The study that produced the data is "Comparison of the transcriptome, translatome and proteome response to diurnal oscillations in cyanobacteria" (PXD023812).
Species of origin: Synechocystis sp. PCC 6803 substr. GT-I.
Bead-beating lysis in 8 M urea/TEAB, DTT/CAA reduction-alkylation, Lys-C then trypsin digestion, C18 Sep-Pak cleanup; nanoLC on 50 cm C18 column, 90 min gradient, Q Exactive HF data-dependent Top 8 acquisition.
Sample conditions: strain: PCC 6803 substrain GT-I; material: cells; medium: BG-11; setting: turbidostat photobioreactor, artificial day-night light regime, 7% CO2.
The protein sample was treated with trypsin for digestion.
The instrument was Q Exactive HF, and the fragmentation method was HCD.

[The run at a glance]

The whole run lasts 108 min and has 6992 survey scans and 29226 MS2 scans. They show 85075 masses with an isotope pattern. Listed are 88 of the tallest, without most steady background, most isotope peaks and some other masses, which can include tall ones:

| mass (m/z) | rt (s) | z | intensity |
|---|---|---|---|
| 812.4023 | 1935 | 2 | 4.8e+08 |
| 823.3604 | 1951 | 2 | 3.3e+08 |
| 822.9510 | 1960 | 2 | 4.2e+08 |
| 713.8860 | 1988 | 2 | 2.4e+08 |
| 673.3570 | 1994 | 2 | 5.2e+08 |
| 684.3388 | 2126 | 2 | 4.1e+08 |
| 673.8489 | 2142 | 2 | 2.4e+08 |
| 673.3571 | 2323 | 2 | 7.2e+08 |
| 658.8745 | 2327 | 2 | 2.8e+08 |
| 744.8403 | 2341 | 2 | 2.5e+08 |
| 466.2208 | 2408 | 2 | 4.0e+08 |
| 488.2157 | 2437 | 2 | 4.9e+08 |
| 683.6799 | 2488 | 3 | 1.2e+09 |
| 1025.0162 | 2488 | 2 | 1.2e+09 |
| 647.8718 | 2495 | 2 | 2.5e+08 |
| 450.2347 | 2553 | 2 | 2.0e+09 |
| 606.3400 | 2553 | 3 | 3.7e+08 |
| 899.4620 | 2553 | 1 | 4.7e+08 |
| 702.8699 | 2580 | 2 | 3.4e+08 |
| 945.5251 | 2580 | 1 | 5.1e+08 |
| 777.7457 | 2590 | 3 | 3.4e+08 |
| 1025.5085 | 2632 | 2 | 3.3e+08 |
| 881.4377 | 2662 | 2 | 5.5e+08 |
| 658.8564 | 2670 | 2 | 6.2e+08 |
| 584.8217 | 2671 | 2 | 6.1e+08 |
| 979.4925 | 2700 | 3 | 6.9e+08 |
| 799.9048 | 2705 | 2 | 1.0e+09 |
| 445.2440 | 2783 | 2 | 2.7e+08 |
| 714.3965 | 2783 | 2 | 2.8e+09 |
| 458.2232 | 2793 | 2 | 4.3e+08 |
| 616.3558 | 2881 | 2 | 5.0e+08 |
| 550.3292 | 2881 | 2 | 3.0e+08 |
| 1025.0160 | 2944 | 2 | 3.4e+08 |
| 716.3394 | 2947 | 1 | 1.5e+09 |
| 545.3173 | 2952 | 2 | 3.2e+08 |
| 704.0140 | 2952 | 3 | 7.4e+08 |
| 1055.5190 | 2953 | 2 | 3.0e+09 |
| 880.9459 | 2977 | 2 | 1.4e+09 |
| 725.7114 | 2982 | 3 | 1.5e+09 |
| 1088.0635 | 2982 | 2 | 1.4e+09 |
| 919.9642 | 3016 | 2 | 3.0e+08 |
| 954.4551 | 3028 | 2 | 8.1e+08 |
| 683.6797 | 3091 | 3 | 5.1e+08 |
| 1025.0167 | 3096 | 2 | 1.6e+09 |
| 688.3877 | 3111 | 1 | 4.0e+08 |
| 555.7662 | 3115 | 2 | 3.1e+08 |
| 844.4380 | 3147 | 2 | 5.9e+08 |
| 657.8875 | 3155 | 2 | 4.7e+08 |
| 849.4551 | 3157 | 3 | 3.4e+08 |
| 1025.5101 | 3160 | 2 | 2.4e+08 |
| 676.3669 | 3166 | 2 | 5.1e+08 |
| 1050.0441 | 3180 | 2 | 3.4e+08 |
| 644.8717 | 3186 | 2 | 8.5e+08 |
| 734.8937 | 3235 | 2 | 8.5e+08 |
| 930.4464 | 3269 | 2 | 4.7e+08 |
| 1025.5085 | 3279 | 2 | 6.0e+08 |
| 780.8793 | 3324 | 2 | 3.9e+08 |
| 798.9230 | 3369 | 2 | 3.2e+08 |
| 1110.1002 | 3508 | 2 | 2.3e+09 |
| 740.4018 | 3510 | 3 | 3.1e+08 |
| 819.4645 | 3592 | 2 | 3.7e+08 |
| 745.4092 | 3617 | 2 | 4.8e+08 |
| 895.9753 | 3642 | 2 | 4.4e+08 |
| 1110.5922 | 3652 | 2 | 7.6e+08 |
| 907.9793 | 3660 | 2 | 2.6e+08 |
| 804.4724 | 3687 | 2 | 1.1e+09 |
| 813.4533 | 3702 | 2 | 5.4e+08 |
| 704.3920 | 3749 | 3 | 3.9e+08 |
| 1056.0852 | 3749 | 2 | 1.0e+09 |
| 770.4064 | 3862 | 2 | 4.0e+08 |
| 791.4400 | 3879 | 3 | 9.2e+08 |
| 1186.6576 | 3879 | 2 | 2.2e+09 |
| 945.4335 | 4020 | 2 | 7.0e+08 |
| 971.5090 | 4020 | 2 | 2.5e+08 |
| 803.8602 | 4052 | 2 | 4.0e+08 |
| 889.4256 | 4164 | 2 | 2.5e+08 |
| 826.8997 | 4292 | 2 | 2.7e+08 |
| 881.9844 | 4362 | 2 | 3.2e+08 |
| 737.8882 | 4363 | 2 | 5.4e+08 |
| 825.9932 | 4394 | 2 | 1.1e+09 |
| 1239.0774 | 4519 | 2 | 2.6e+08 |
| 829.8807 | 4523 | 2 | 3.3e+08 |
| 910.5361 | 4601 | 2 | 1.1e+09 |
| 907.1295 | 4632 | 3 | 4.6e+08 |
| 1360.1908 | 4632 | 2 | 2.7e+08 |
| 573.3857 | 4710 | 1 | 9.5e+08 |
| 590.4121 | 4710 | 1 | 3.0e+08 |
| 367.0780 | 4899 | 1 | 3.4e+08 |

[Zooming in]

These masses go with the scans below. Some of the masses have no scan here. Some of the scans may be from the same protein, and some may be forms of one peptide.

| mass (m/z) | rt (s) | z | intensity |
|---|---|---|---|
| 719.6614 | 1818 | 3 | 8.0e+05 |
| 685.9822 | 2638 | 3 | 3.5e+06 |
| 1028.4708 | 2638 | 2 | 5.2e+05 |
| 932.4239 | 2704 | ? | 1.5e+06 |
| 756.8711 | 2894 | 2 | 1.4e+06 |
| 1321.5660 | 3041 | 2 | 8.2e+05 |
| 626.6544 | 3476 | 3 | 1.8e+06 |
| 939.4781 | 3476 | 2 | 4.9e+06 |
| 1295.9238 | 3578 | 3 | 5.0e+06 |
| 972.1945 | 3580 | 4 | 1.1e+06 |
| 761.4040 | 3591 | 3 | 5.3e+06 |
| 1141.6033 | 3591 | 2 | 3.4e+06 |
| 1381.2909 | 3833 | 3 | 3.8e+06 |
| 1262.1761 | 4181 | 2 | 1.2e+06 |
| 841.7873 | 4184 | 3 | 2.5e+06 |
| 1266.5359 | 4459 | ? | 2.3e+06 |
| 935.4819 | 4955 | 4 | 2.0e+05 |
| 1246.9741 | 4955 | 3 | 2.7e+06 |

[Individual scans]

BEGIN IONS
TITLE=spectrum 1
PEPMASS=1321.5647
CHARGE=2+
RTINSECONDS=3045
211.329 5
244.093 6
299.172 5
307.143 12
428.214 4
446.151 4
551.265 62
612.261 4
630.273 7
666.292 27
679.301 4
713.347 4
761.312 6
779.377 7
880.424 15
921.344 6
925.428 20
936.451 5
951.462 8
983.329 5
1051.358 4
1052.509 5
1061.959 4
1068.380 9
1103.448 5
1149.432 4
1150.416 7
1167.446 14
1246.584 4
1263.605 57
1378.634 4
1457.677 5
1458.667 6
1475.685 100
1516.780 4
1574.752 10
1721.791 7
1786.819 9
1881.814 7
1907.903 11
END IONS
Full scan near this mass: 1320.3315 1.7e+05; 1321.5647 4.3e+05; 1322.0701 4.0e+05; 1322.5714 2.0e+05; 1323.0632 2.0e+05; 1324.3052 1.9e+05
Match: AINESDMC(+57.02)M(+15.99)VPDPNTATIDPFC(+57.02)K
Reliability: almost certain, 99%
Ions assigned: 307.143 [y(2)+ +C(+57.02)K], 551.265 [y(4)+ +PF], 666.292 [y(5)+ +D], 779.377 [y(6)+ +I], 880.424 [y(7)+ +T], 951.462 [y(8)+ +A], 1052.509 [y(9)+ +T], 1263.605 [y(11)+ +PN], 1378.634 [y(12)+ +D], 1475.685 [y(13)+ +P], 1574.752 [y(14)+ +V], 1721.791 [y(15)+ +M(+15.99)], 1881.814 [y(16)+ +C(+57.02)], 299.172 [b(3)+ +AIN], 428.214 [b(4)+ +E], 630.273 [b(6)+ +SD], 761.312 [b(7)+ +M], 921.344 [b(8)+ +C(+57.02)], 1068.380 [b(9)+ +M(+15.99)], 1167.446 [b(10)+ +V], 1246.584 [y(11)-NH3+], 1457.677 [y(13)-H2O+], 1458.667 [y(13)-NH3+], 612.261 [b(6)-H2O+], 1051.358 [b(9)-NH3+], 1103.448 [b(10)-CH4SO+], 1149.432 [b(10)-H2O+], 1150.416 [b(10)-NH3+], 244.093 [internal NE], 446.151 [internal NESD]

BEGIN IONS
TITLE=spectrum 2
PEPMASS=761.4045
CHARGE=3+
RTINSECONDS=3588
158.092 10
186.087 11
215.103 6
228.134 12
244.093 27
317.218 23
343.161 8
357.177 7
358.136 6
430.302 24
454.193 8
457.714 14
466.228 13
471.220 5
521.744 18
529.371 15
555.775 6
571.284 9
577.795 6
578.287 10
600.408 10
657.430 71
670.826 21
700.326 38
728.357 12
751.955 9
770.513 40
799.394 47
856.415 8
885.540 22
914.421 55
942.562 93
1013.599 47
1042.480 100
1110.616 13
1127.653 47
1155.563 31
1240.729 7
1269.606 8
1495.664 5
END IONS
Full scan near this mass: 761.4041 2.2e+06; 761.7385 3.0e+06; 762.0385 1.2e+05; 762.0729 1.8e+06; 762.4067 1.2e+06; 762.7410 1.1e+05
Match: ADDRIEVDQLNAGDLGAVLGLK
Reliability: almost certain, 99%
Ions assigned: 317.218 [y(3)+ +GLK], 430.302 [y(4)+ +L], 529.371 [y(5)+ +V], 600.408 [y(6)+ +A], 657.430 [y(7)+ +G], 770.513 [y(8)+ +L], 885.540 [y(9)+ +D], 942.562 [y(10)+ +G], 1013.599 [y(11)+ +A], 1240.729 [y(13)+ +LN], 571.284 [b(5)+], 700.326 [b(6)+ +E], 799.394 [b(7)+ +V], 914.421 [b(8)+ +D], 457.714 [b(8)++], 1042.480 [b(9)+ +Q], 521.744 [b(9)++], 1155.563 [b(10)+ +L], 578.287 [b(10)++], 1269.606 [b(11)+ +N], 670.826 [b(12)++ +A], 1110.616 [y(12)-NH3+], 1495.664 [b(14)-NH3+], 158.092 [internal NA-CO], 186.087 [internal NA], 215.103 [internal VD], 228.134 [internal LN], 244.093 [internal DQ], 343.161 [internal VDQ], 357.177 [internal DQL], 358.136 [internal NAGD], 471.220 [internal DQLN]

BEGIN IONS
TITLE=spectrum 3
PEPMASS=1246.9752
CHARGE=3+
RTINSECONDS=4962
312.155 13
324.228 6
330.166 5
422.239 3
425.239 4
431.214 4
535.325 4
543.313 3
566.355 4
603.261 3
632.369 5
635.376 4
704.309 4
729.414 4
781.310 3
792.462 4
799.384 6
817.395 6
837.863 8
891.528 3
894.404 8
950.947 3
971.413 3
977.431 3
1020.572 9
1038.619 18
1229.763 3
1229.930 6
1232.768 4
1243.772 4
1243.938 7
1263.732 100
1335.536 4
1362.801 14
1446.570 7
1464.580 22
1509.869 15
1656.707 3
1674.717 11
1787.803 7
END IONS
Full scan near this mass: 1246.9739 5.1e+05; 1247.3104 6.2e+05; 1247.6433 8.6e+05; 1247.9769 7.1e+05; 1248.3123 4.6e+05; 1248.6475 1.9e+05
Match: DTLTGDTLC(+57.02)DDQEPIILESLFVPQPVISVAVEPK
Reliability: highly likely, 90%
Ions assigned: 543.313 [y(5)+], 729.414 [y(7)+ +SV], 1038.619 [y(10)+ +PVI], 1263.732 [y(12)+ +PQ], 632.369 [y(12)++], 1362.801 [y(13)+ +V], 1509.869 [y(14)+ +F], 330.166 [b(3)+ +DTL], 431.214 [b(4)+ +T], 603.261 [b(6)+ +GD], 704.309 [b(7)+ +T], 817.395 [b(8)+ +L], 977.431 [b(9)+ +C(+57.02)], 1335.536 [b(12)+ +DDQ], 1464.580 [b(13)+ +E], 1674.717 [b(15)+ +PI], 1787.803 [b(16)+ +I], 312.155 [b(3)-H2O+], 799.384 [b(8)-H2O+], 1446.570 [b(13)-H2O+], 1656.707 [b(15)-H2O+], 324.228 [internal PII], 422.239 [internal VPQP], 535.325 [internal PQPVI], 566.355 [internal PIILE]

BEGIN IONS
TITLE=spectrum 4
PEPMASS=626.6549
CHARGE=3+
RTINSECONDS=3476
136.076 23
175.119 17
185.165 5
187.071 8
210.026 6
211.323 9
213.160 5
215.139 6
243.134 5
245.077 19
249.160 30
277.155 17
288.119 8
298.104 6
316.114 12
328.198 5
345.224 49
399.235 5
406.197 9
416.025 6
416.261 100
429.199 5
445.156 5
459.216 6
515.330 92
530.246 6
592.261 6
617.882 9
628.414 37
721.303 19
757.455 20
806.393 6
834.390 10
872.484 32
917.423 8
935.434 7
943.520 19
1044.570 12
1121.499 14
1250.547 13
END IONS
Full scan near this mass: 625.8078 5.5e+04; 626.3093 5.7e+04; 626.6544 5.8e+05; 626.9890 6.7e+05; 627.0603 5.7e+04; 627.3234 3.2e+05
Match: YLEGEELTADELVAGLR
Reliability: almost certain, 99%
Ions assigned: 175.119 [y(1)+ +R], 345.224 [y(3)+ +GL], 416.261 [y(4)+ +A], 515.330 [y(5)+ +V], 628.414 [y(6)+ +L], 757.455 [y(7)+ +E], 872.484 [y(8)+ +D], 943.520 [y(9)+ +A], 1044.570 [y(10)+ +T], 277.155 [b(2)+ +YL], 406.197 [b(3)+ +E], 592.261 [b(5)+ +GE], 721.303 [b(6)+ +E], 834.390 [b(7)+ +L], 935.434 [b(8)+ +T], 1121.499 [b(10)+ +AD], 1250.547 [b(11)+ +E], 328.198 [y(3)-NH3+], 399.235 [y(4)-NH3+], 917.423 [b(8)-H2O+], 249.160 [a(2)+], 806.393 [a(7)+], 185.165 [internal LV-CO], 187.071 [internal EG], 213.160 [internal LV], 215.139 [internal LT], 243.134 [internal LE], 245.077 [internal DE], 288.119 [internal TAD], 298.104 [internal EGE-H2O], 316.114 [internal EGE], 429.199 [internal LEGE], 445.156 [internal EGEE], 136.076 [Imm-Y]

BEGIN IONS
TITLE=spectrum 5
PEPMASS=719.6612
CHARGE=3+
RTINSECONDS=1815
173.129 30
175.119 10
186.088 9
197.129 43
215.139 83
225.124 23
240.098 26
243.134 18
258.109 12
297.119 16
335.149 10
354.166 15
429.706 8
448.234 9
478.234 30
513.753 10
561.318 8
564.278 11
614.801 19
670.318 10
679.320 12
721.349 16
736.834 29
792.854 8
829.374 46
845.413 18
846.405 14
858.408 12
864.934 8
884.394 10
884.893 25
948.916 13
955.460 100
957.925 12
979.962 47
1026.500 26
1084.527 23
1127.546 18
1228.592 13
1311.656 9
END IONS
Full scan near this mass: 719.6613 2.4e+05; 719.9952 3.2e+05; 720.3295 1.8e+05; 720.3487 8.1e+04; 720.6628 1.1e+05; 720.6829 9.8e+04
Match: EIEQGQDETTAPHC(+57.02)LIC(+57.02)R
Reliability: almost certain, 99%
Ions assigned: 175.119 [y(1)+ +R], 335.149 [y(2)+ +C(+57.02)], 448.234 [y(3)+ +I], 561.318 [y(4)+ +L], 721.349 [y(5)+ +C(+57.02)], 858.408 [y(6)+ +H], 429.706 [y(6)++], 955.460 [y(7)+ +P], 478.234 [y(7)++], 1026.500 [y(8)+ +A], 513.753 [y(8)++], 1127.546 [y(9)+ +T], 564.278 [y(9)++], 1228.592 [y(10)+ +T], 614.801 [y(10)++], 679.320 [y(11)++ +E], 736.834 [y(12)++ +D], 829.374 [y(14)++ +GQ], 957.925 [y(16)++ +EQ], 243.134 [b(2)+ +EI], 670.318 [y(11)-H2O++], 884.394 [y(15)-H2O++], 884.893 [y(15)-NH3++], 948.916 [y(16)-H2O++], 225.124 [b(2)-H2O+], 354.166 [b(3)-H2O+], 215.139 [a(2)+], 186.088 [internal QG], 240.098 [internal EQ-H2O], 258.109 [internal EQ]

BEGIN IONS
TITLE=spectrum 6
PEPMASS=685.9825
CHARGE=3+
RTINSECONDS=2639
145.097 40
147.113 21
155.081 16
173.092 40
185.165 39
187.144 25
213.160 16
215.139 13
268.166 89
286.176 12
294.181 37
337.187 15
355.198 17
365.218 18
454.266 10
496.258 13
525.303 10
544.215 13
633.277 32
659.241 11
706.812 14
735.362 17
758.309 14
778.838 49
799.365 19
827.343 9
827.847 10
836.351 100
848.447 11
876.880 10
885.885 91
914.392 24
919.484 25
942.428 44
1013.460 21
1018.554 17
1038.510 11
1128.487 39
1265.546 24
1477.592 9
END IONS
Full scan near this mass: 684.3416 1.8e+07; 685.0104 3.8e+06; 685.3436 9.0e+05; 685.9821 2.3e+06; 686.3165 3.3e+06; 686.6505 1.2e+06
Match: ATLVDGSFHDVDSSEMAFK
Reliability: almost certain, 99%
Ions assigned: 147.113 [y(1)+ +K], 294.181 [y(2)+ +F], 365.218 [y(3)+ +A], 496.258 [y(4)+ +M], 799.365 [y(7)+ +SSE], 914.392 [y(8)+ +D], 1013.460 [y(9)+ +V], 1128.487 [y(10)+ +D], 1265.546 [y(11)+ +H], 633.277 [y(11)++], 706.812 [y(12)++ +F], 778.838 [y(14)++ +GS], 836.351 [y(15)++ +D], 885.885 [y(16)++ +V], 942.428 [y(17)++ +L], 173.092 [b(2)+ +AT], 286.176 [b(3)+ +L], 827.343 [y(15)-H2O++], 876.880 [y(16)-H2O++], 155.081 [b(2)-H2O+], 268.166 [b(3)-H2O+], 145.097 [a(2)+], 185.165 [internal LV-CO], 187.144 [internal TL-CO], 213.160 [internal LV], 215.139 [internal TL], 827.847 [y(15)-H2O++ iso1]

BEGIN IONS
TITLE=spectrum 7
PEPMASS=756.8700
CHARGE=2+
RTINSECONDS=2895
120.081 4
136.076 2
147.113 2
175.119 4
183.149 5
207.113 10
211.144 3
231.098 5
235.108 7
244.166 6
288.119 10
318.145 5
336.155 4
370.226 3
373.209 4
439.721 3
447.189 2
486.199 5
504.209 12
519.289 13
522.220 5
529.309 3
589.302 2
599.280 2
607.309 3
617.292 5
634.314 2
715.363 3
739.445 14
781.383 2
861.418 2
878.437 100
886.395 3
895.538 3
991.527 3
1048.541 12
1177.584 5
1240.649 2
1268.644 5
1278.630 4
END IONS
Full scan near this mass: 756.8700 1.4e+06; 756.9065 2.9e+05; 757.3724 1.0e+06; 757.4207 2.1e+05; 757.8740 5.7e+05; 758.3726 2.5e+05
Match: SFTEGIPFDGSSIR
Reliability: almost certain, 99%
Ions assigned: 175.119 [y(1)+ +R], 519.289 [y(5)+], 634.314 [y(6)+ +D], 781.383 [y(7)+ +F], 878.437 [y(8)+ +P], 439.721 [y(8)++], 991.527 [y(9)+ +I], 1048.541 [y(10)+ +G], 1177.584 [y(11)+ +E], 589.302 [y(11)++], 1278.630 [y(12)+ +T], 235.108 [b(2)+ +SF], 336.155 [b(3)+ +T], 522.220 [b(5)+ +EG], 318.145 [b(3)-H2O+], 447.189 [b(4)-H2O+], 504.209 [b(5)-H2O+], 617.292 [b(6)-H2O+], 861.418 [b(8)-H2O+], 207.113 [a(2)+], 183.149 [internal IP-CO], 211.144 [internal IP], 231.098 [internal TE], 288.119 [internal TEG], 120.081 [Imm-F]

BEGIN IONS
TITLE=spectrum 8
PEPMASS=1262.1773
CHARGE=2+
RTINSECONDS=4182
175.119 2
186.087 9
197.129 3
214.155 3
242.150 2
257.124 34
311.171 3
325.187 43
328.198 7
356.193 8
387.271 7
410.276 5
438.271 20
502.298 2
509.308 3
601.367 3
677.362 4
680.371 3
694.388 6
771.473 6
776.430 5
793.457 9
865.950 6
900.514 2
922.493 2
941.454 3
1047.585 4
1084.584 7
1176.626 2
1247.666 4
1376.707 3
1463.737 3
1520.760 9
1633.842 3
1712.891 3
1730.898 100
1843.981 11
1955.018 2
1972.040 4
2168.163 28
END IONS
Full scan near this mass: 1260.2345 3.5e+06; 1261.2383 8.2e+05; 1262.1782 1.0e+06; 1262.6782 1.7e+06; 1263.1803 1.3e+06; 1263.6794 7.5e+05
Match: ANAVPVQIPIGSEAEFEGIVDLVR
Reliability: almost certain, 99%
Ions assigned: 175.119 [y(1)+ +R], 387.271 [y(3)+ +LV], 502.298 [y(4)+ +D], 601.367 [y(5)+ +V], 771.473 [y(7)+ +GI], 900.514 [y(8)+ +E], 1047.585 [y(9)+ +F], 1176.626 [y(10)+ +E], 1247.666 [y(11)+ +A], 1376.707 [y(12)+ +E], 1463.737 [y(13)+ +S], 1520.760 [y(14)+ +G], 1633.842 [y(15)+ +I], 1730.898 [y(16)+ +P], 865.950 [y(16)++], 1843.981 [y(17)+ +I], 922.493 [y(17)++], 1972.040 [y(18)+ +Q], 2168.163 [y(20)+ +PV], 1084.584 [y(20)++], 186.087 [b(2)+ +AN], 257.124 [b(3)+ +A], 356.193 [b(4)+ +V], 680.371 [b(7)+ +PVQ], 793.457 [b(8)+ +I], 1712.891 [y(16)-H2O+], 1955.018 [y(18)-NH3+], 776.430 [b(8)-NH3+], 328.198 [a(4)+], 197.129 [internal VP], 214.155 [internal QI-CO], 242.150 [internal QI], 325.187 [internal PVQ], 438.271 [internal PVQI]

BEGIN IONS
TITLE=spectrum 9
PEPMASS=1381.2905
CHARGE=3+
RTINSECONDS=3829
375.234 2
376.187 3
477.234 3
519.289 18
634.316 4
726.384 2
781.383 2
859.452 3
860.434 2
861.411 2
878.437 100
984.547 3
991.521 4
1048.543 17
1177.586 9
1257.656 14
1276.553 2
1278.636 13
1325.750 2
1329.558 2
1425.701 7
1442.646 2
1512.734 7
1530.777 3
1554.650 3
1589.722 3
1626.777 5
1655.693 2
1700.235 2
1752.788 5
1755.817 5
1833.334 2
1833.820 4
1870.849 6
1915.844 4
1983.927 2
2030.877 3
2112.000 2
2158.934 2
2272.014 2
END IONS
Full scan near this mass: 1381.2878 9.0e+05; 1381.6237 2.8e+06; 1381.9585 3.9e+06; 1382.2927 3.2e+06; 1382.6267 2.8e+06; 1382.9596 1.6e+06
Relative to scan 7, the neutral mass is about 2629.12 Da heavier. Recurring here: that scan's y(5)+, y(6)+, y(7)+, y(8)+, y(9)+, y(10)+, y(11)+ and y(12)+.
Match: FIDTPGIWQHC(+57.02)SFYYDQLDENSFTEGIPFDGSSIR
Reliability: almost certain, 99%
Ions assigned: 375.234 [y(3)+ +SIR], 519.289 [y(5)+ +GS], 634.316 [y(6)+ +D], 781.383 [y(7)+ +F], 878.437 [y(8)+ +P], 991.521 [y(9)+ +I], 1048.543 [y(10)+ +G], 1177.586 [y(11)+ +E], 1278.636 [y(12)+ +T], 1425.701 [y(13)+ +F], 1512.734 [y(14)+ +S], 1626.777 [y(15)+ +N], 1755.817 [y(16)+ +E], 1870.849 [y(17)+ +D], 1983.927 [y(18)+ +L], 2112.000 [y(19)+ +Q], 1833.334 [y(31)++], 376.187 [b(3)+ +FID], 477.234 [b(4)+ +T], 1442.646 [b(12)+], 1589.722 [b(13)+ +F], 1752.788 [b(14)+ +Y], 1915.844 [b(15)+ +Y], 2030.877 [b(16)+ +D], 2158.934 [b(17)+ +Q], 2272.014 [b(18)+ +L], 860.434 [y(8)-H2O+], 861.411 [y(8)-NH3+], 726.384 [b(7)-H2O+], 1833.820 [y(31)++ iso1]

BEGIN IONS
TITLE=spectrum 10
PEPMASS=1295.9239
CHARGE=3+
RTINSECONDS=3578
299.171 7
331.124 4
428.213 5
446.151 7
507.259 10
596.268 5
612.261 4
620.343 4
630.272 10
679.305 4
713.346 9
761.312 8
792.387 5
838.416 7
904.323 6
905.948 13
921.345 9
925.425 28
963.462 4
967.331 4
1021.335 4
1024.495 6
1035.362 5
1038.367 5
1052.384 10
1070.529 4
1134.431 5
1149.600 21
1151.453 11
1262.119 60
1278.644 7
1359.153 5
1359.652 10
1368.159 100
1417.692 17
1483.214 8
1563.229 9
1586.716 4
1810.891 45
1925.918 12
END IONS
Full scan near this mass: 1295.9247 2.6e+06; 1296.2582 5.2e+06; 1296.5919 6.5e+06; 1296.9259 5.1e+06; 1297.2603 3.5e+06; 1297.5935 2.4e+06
Against scan 1, the neutral mass is about 1243.64 Da heavier. Shared peaks include scan 1's b(3)+, b(4)+, b(6)+, b(7)+ and b(8)+.
Match: AINESDMC(+57.02)MVPDPNTATIDPFC(+57.02)KEPTLSMIC(+57.02)SIK
Reliability: highly likely, 90%
Ions assigned: 507.259 [y(4)+], 620.343 [y(5)+ +I], 838.416 [y(7)+ +SM], 1149.600 [y(10)+ +PTL], 1278.644 [y(11)+ +E], 1810.891 [y(15)+], 905.948 [y(15)++], 1925.918 [y(16)+ +D], 963.462 [y(16)++], 1070.529 [y(18)++ +TI], 1262.119 [y(22)++], 1368.159 [y(24)++ +PD], 1417.692 [y(25)++ +V], 1483.214 [y(26)++ +M], 1563.229 [y(27)++ +C(+57.02)], 299.171 [b(3)+ +AIN], 428.213 [b(4)+ +E], 630.272 [b(6)+ +SD], 761.312 [b(7)+ +M], 921.345 [b(8)+ +C(+57.02)], 1052.384 [b(9)+ +M], 1151.453 [b(10)+ +V], 1359.153 [y(24)-H2O++], 1359.652 [y(24)-NH3++], 612.261 [b(6)-H2O+], 904.323 [b(8)-NH3+], 1035.362 [b(9)-NH3+], 1134.431 [b(10)-NH3+], 331.124 [internal NES], 446.151 [internal NESD], 596.268 [internal PDPNTA]

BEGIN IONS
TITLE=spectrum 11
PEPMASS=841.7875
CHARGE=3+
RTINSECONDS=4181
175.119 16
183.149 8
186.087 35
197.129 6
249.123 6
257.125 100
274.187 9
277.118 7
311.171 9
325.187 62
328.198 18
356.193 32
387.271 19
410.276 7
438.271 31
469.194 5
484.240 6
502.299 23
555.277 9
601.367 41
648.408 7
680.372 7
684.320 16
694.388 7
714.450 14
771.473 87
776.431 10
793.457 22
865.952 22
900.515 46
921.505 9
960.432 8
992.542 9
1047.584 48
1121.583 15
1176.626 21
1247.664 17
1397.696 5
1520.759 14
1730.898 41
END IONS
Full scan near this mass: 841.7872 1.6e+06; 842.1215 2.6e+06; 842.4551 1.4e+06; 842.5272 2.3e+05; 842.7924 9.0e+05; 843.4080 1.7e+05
The same neutral mass as scan 8, at another charge and at about the same time. Shared peaks include that scan's y(7)+, y(8)+, y(9)+, y(10)+, y(11)+, y(14)+, y(16)+ and y(16)++.
Match: ANAVPVQIPIGSEAEFEGIVDLVR
Reliability: almost certain, 99%
Ions assigned: 175.119 [y(1)+ +R], 274.187 [y(2)+ +V], 387.271 [y(3)+ +L], 502.299 [y(4)+ +D], 601.367 [y(5)+ +V], 714.450 [y(6)+ +I], 771.473 [y(7)+ +G], 900.515 [y(8)+ +E], 1047.584 [y(9)+ +F], 1176.626 [y(10)+ +E], 1247.664 [y(11)+ +A], 1520.759 [y(14)+ +GSE], 1730.898 [y(16)+ +PI], 865.952 [y(16)++], 186.087 [b(2)+ +AN], 257.125 [b(3)+ +A], 356.193 [b(4)+ +V], 680.372 [b(7)+ +PVQ], 793.457 [b(8)+ +I], 776.431 [b(8)-NH3+], 328.198 [a(4)+], 197.129 [internal VP], 249.123 [internal EF-CO], 277.118 [internal EF], 325.187 [internal PVQ], 438.271 [internal PVQI], 484.240 [internal PIGSE], 555.277 [internal PIGSEA], 648.408 [internal PVQIPI]

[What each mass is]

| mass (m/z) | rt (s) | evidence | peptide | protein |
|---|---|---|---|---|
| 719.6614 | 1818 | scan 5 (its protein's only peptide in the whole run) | EIEQGQDETTAPHC(+57.02)LIC(+57.02)R | spoT (rests on one peptide) |
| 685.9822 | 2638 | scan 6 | ATLVDGSFHDVDSSEMAFK | fusB |
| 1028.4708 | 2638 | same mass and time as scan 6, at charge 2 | ATLVDGSFHDVDSSEMAFK | fusB |
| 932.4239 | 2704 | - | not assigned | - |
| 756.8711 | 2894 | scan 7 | SFTEGIPFDGSSIR | glnA |
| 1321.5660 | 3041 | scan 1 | AINESDMC(+57.02)M(+15.99)VPDPNTATIDPFC(+57.02)K | glnA |
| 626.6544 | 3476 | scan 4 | YLEGEELTADELVAGLR | fusB |
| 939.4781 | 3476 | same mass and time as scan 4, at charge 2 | YLEGEELTADELVAGLR | fusB |
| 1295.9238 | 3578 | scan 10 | AINESDMC(+57.02)MVPDPNTATIDPFC(+57.02)KEPTLSMIC(+57.02)SIK | glnA |
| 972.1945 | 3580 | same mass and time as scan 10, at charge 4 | AINESDMC(+57.02)MVPDPNTATIDPFC(+57.02)KEPTLSMIC(+57.02)SIK | glnA |
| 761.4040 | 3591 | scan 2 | ADDRIEVDQLNAGDLGAVLGLK | fusB |
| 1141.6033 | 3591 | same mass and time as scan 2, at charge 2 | ADDRIEVDQLNAGDLGAVLGLK | fusB |
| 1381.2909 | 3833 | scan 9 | FIDTPGIWQHC(+57.02)SFYYDQLDENSFTEGIPFDGSSIR | glnA |
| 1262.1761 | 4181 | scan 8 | ANAVPVQIPIGSEAEFEGIVDLVR | fusB |
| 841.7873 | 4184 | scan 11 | ANAVPVQIPIGSEAEFEGIVDLVR | fusB |
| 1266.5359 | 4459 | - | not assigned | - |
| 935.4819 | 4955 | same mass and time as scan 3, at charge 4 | DTLTGDTLC(+57.02)DDQEPIILESLFVPQPVISVAVEPK | fusB |
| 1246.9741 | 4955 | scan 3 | DTLTGDTLC(+57.02)DDQEPIILESLFVPQPVISVAVEPK | fusB |

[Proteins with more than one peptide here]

- Scans 1, 7, 9 and 10: 4 peptides of Glutamine synthetase (glnA, P77961). These scans cover residues 24-58 and 62-95 of its 473 residues.
- Scans 2, 3, 4, 6, 8 and 11: 5 peptides of Elongation factor G 2 (fusB, P74228). These scans cover residues 157-180, 229-245, 357-412 and 561-579 of its 691 residues.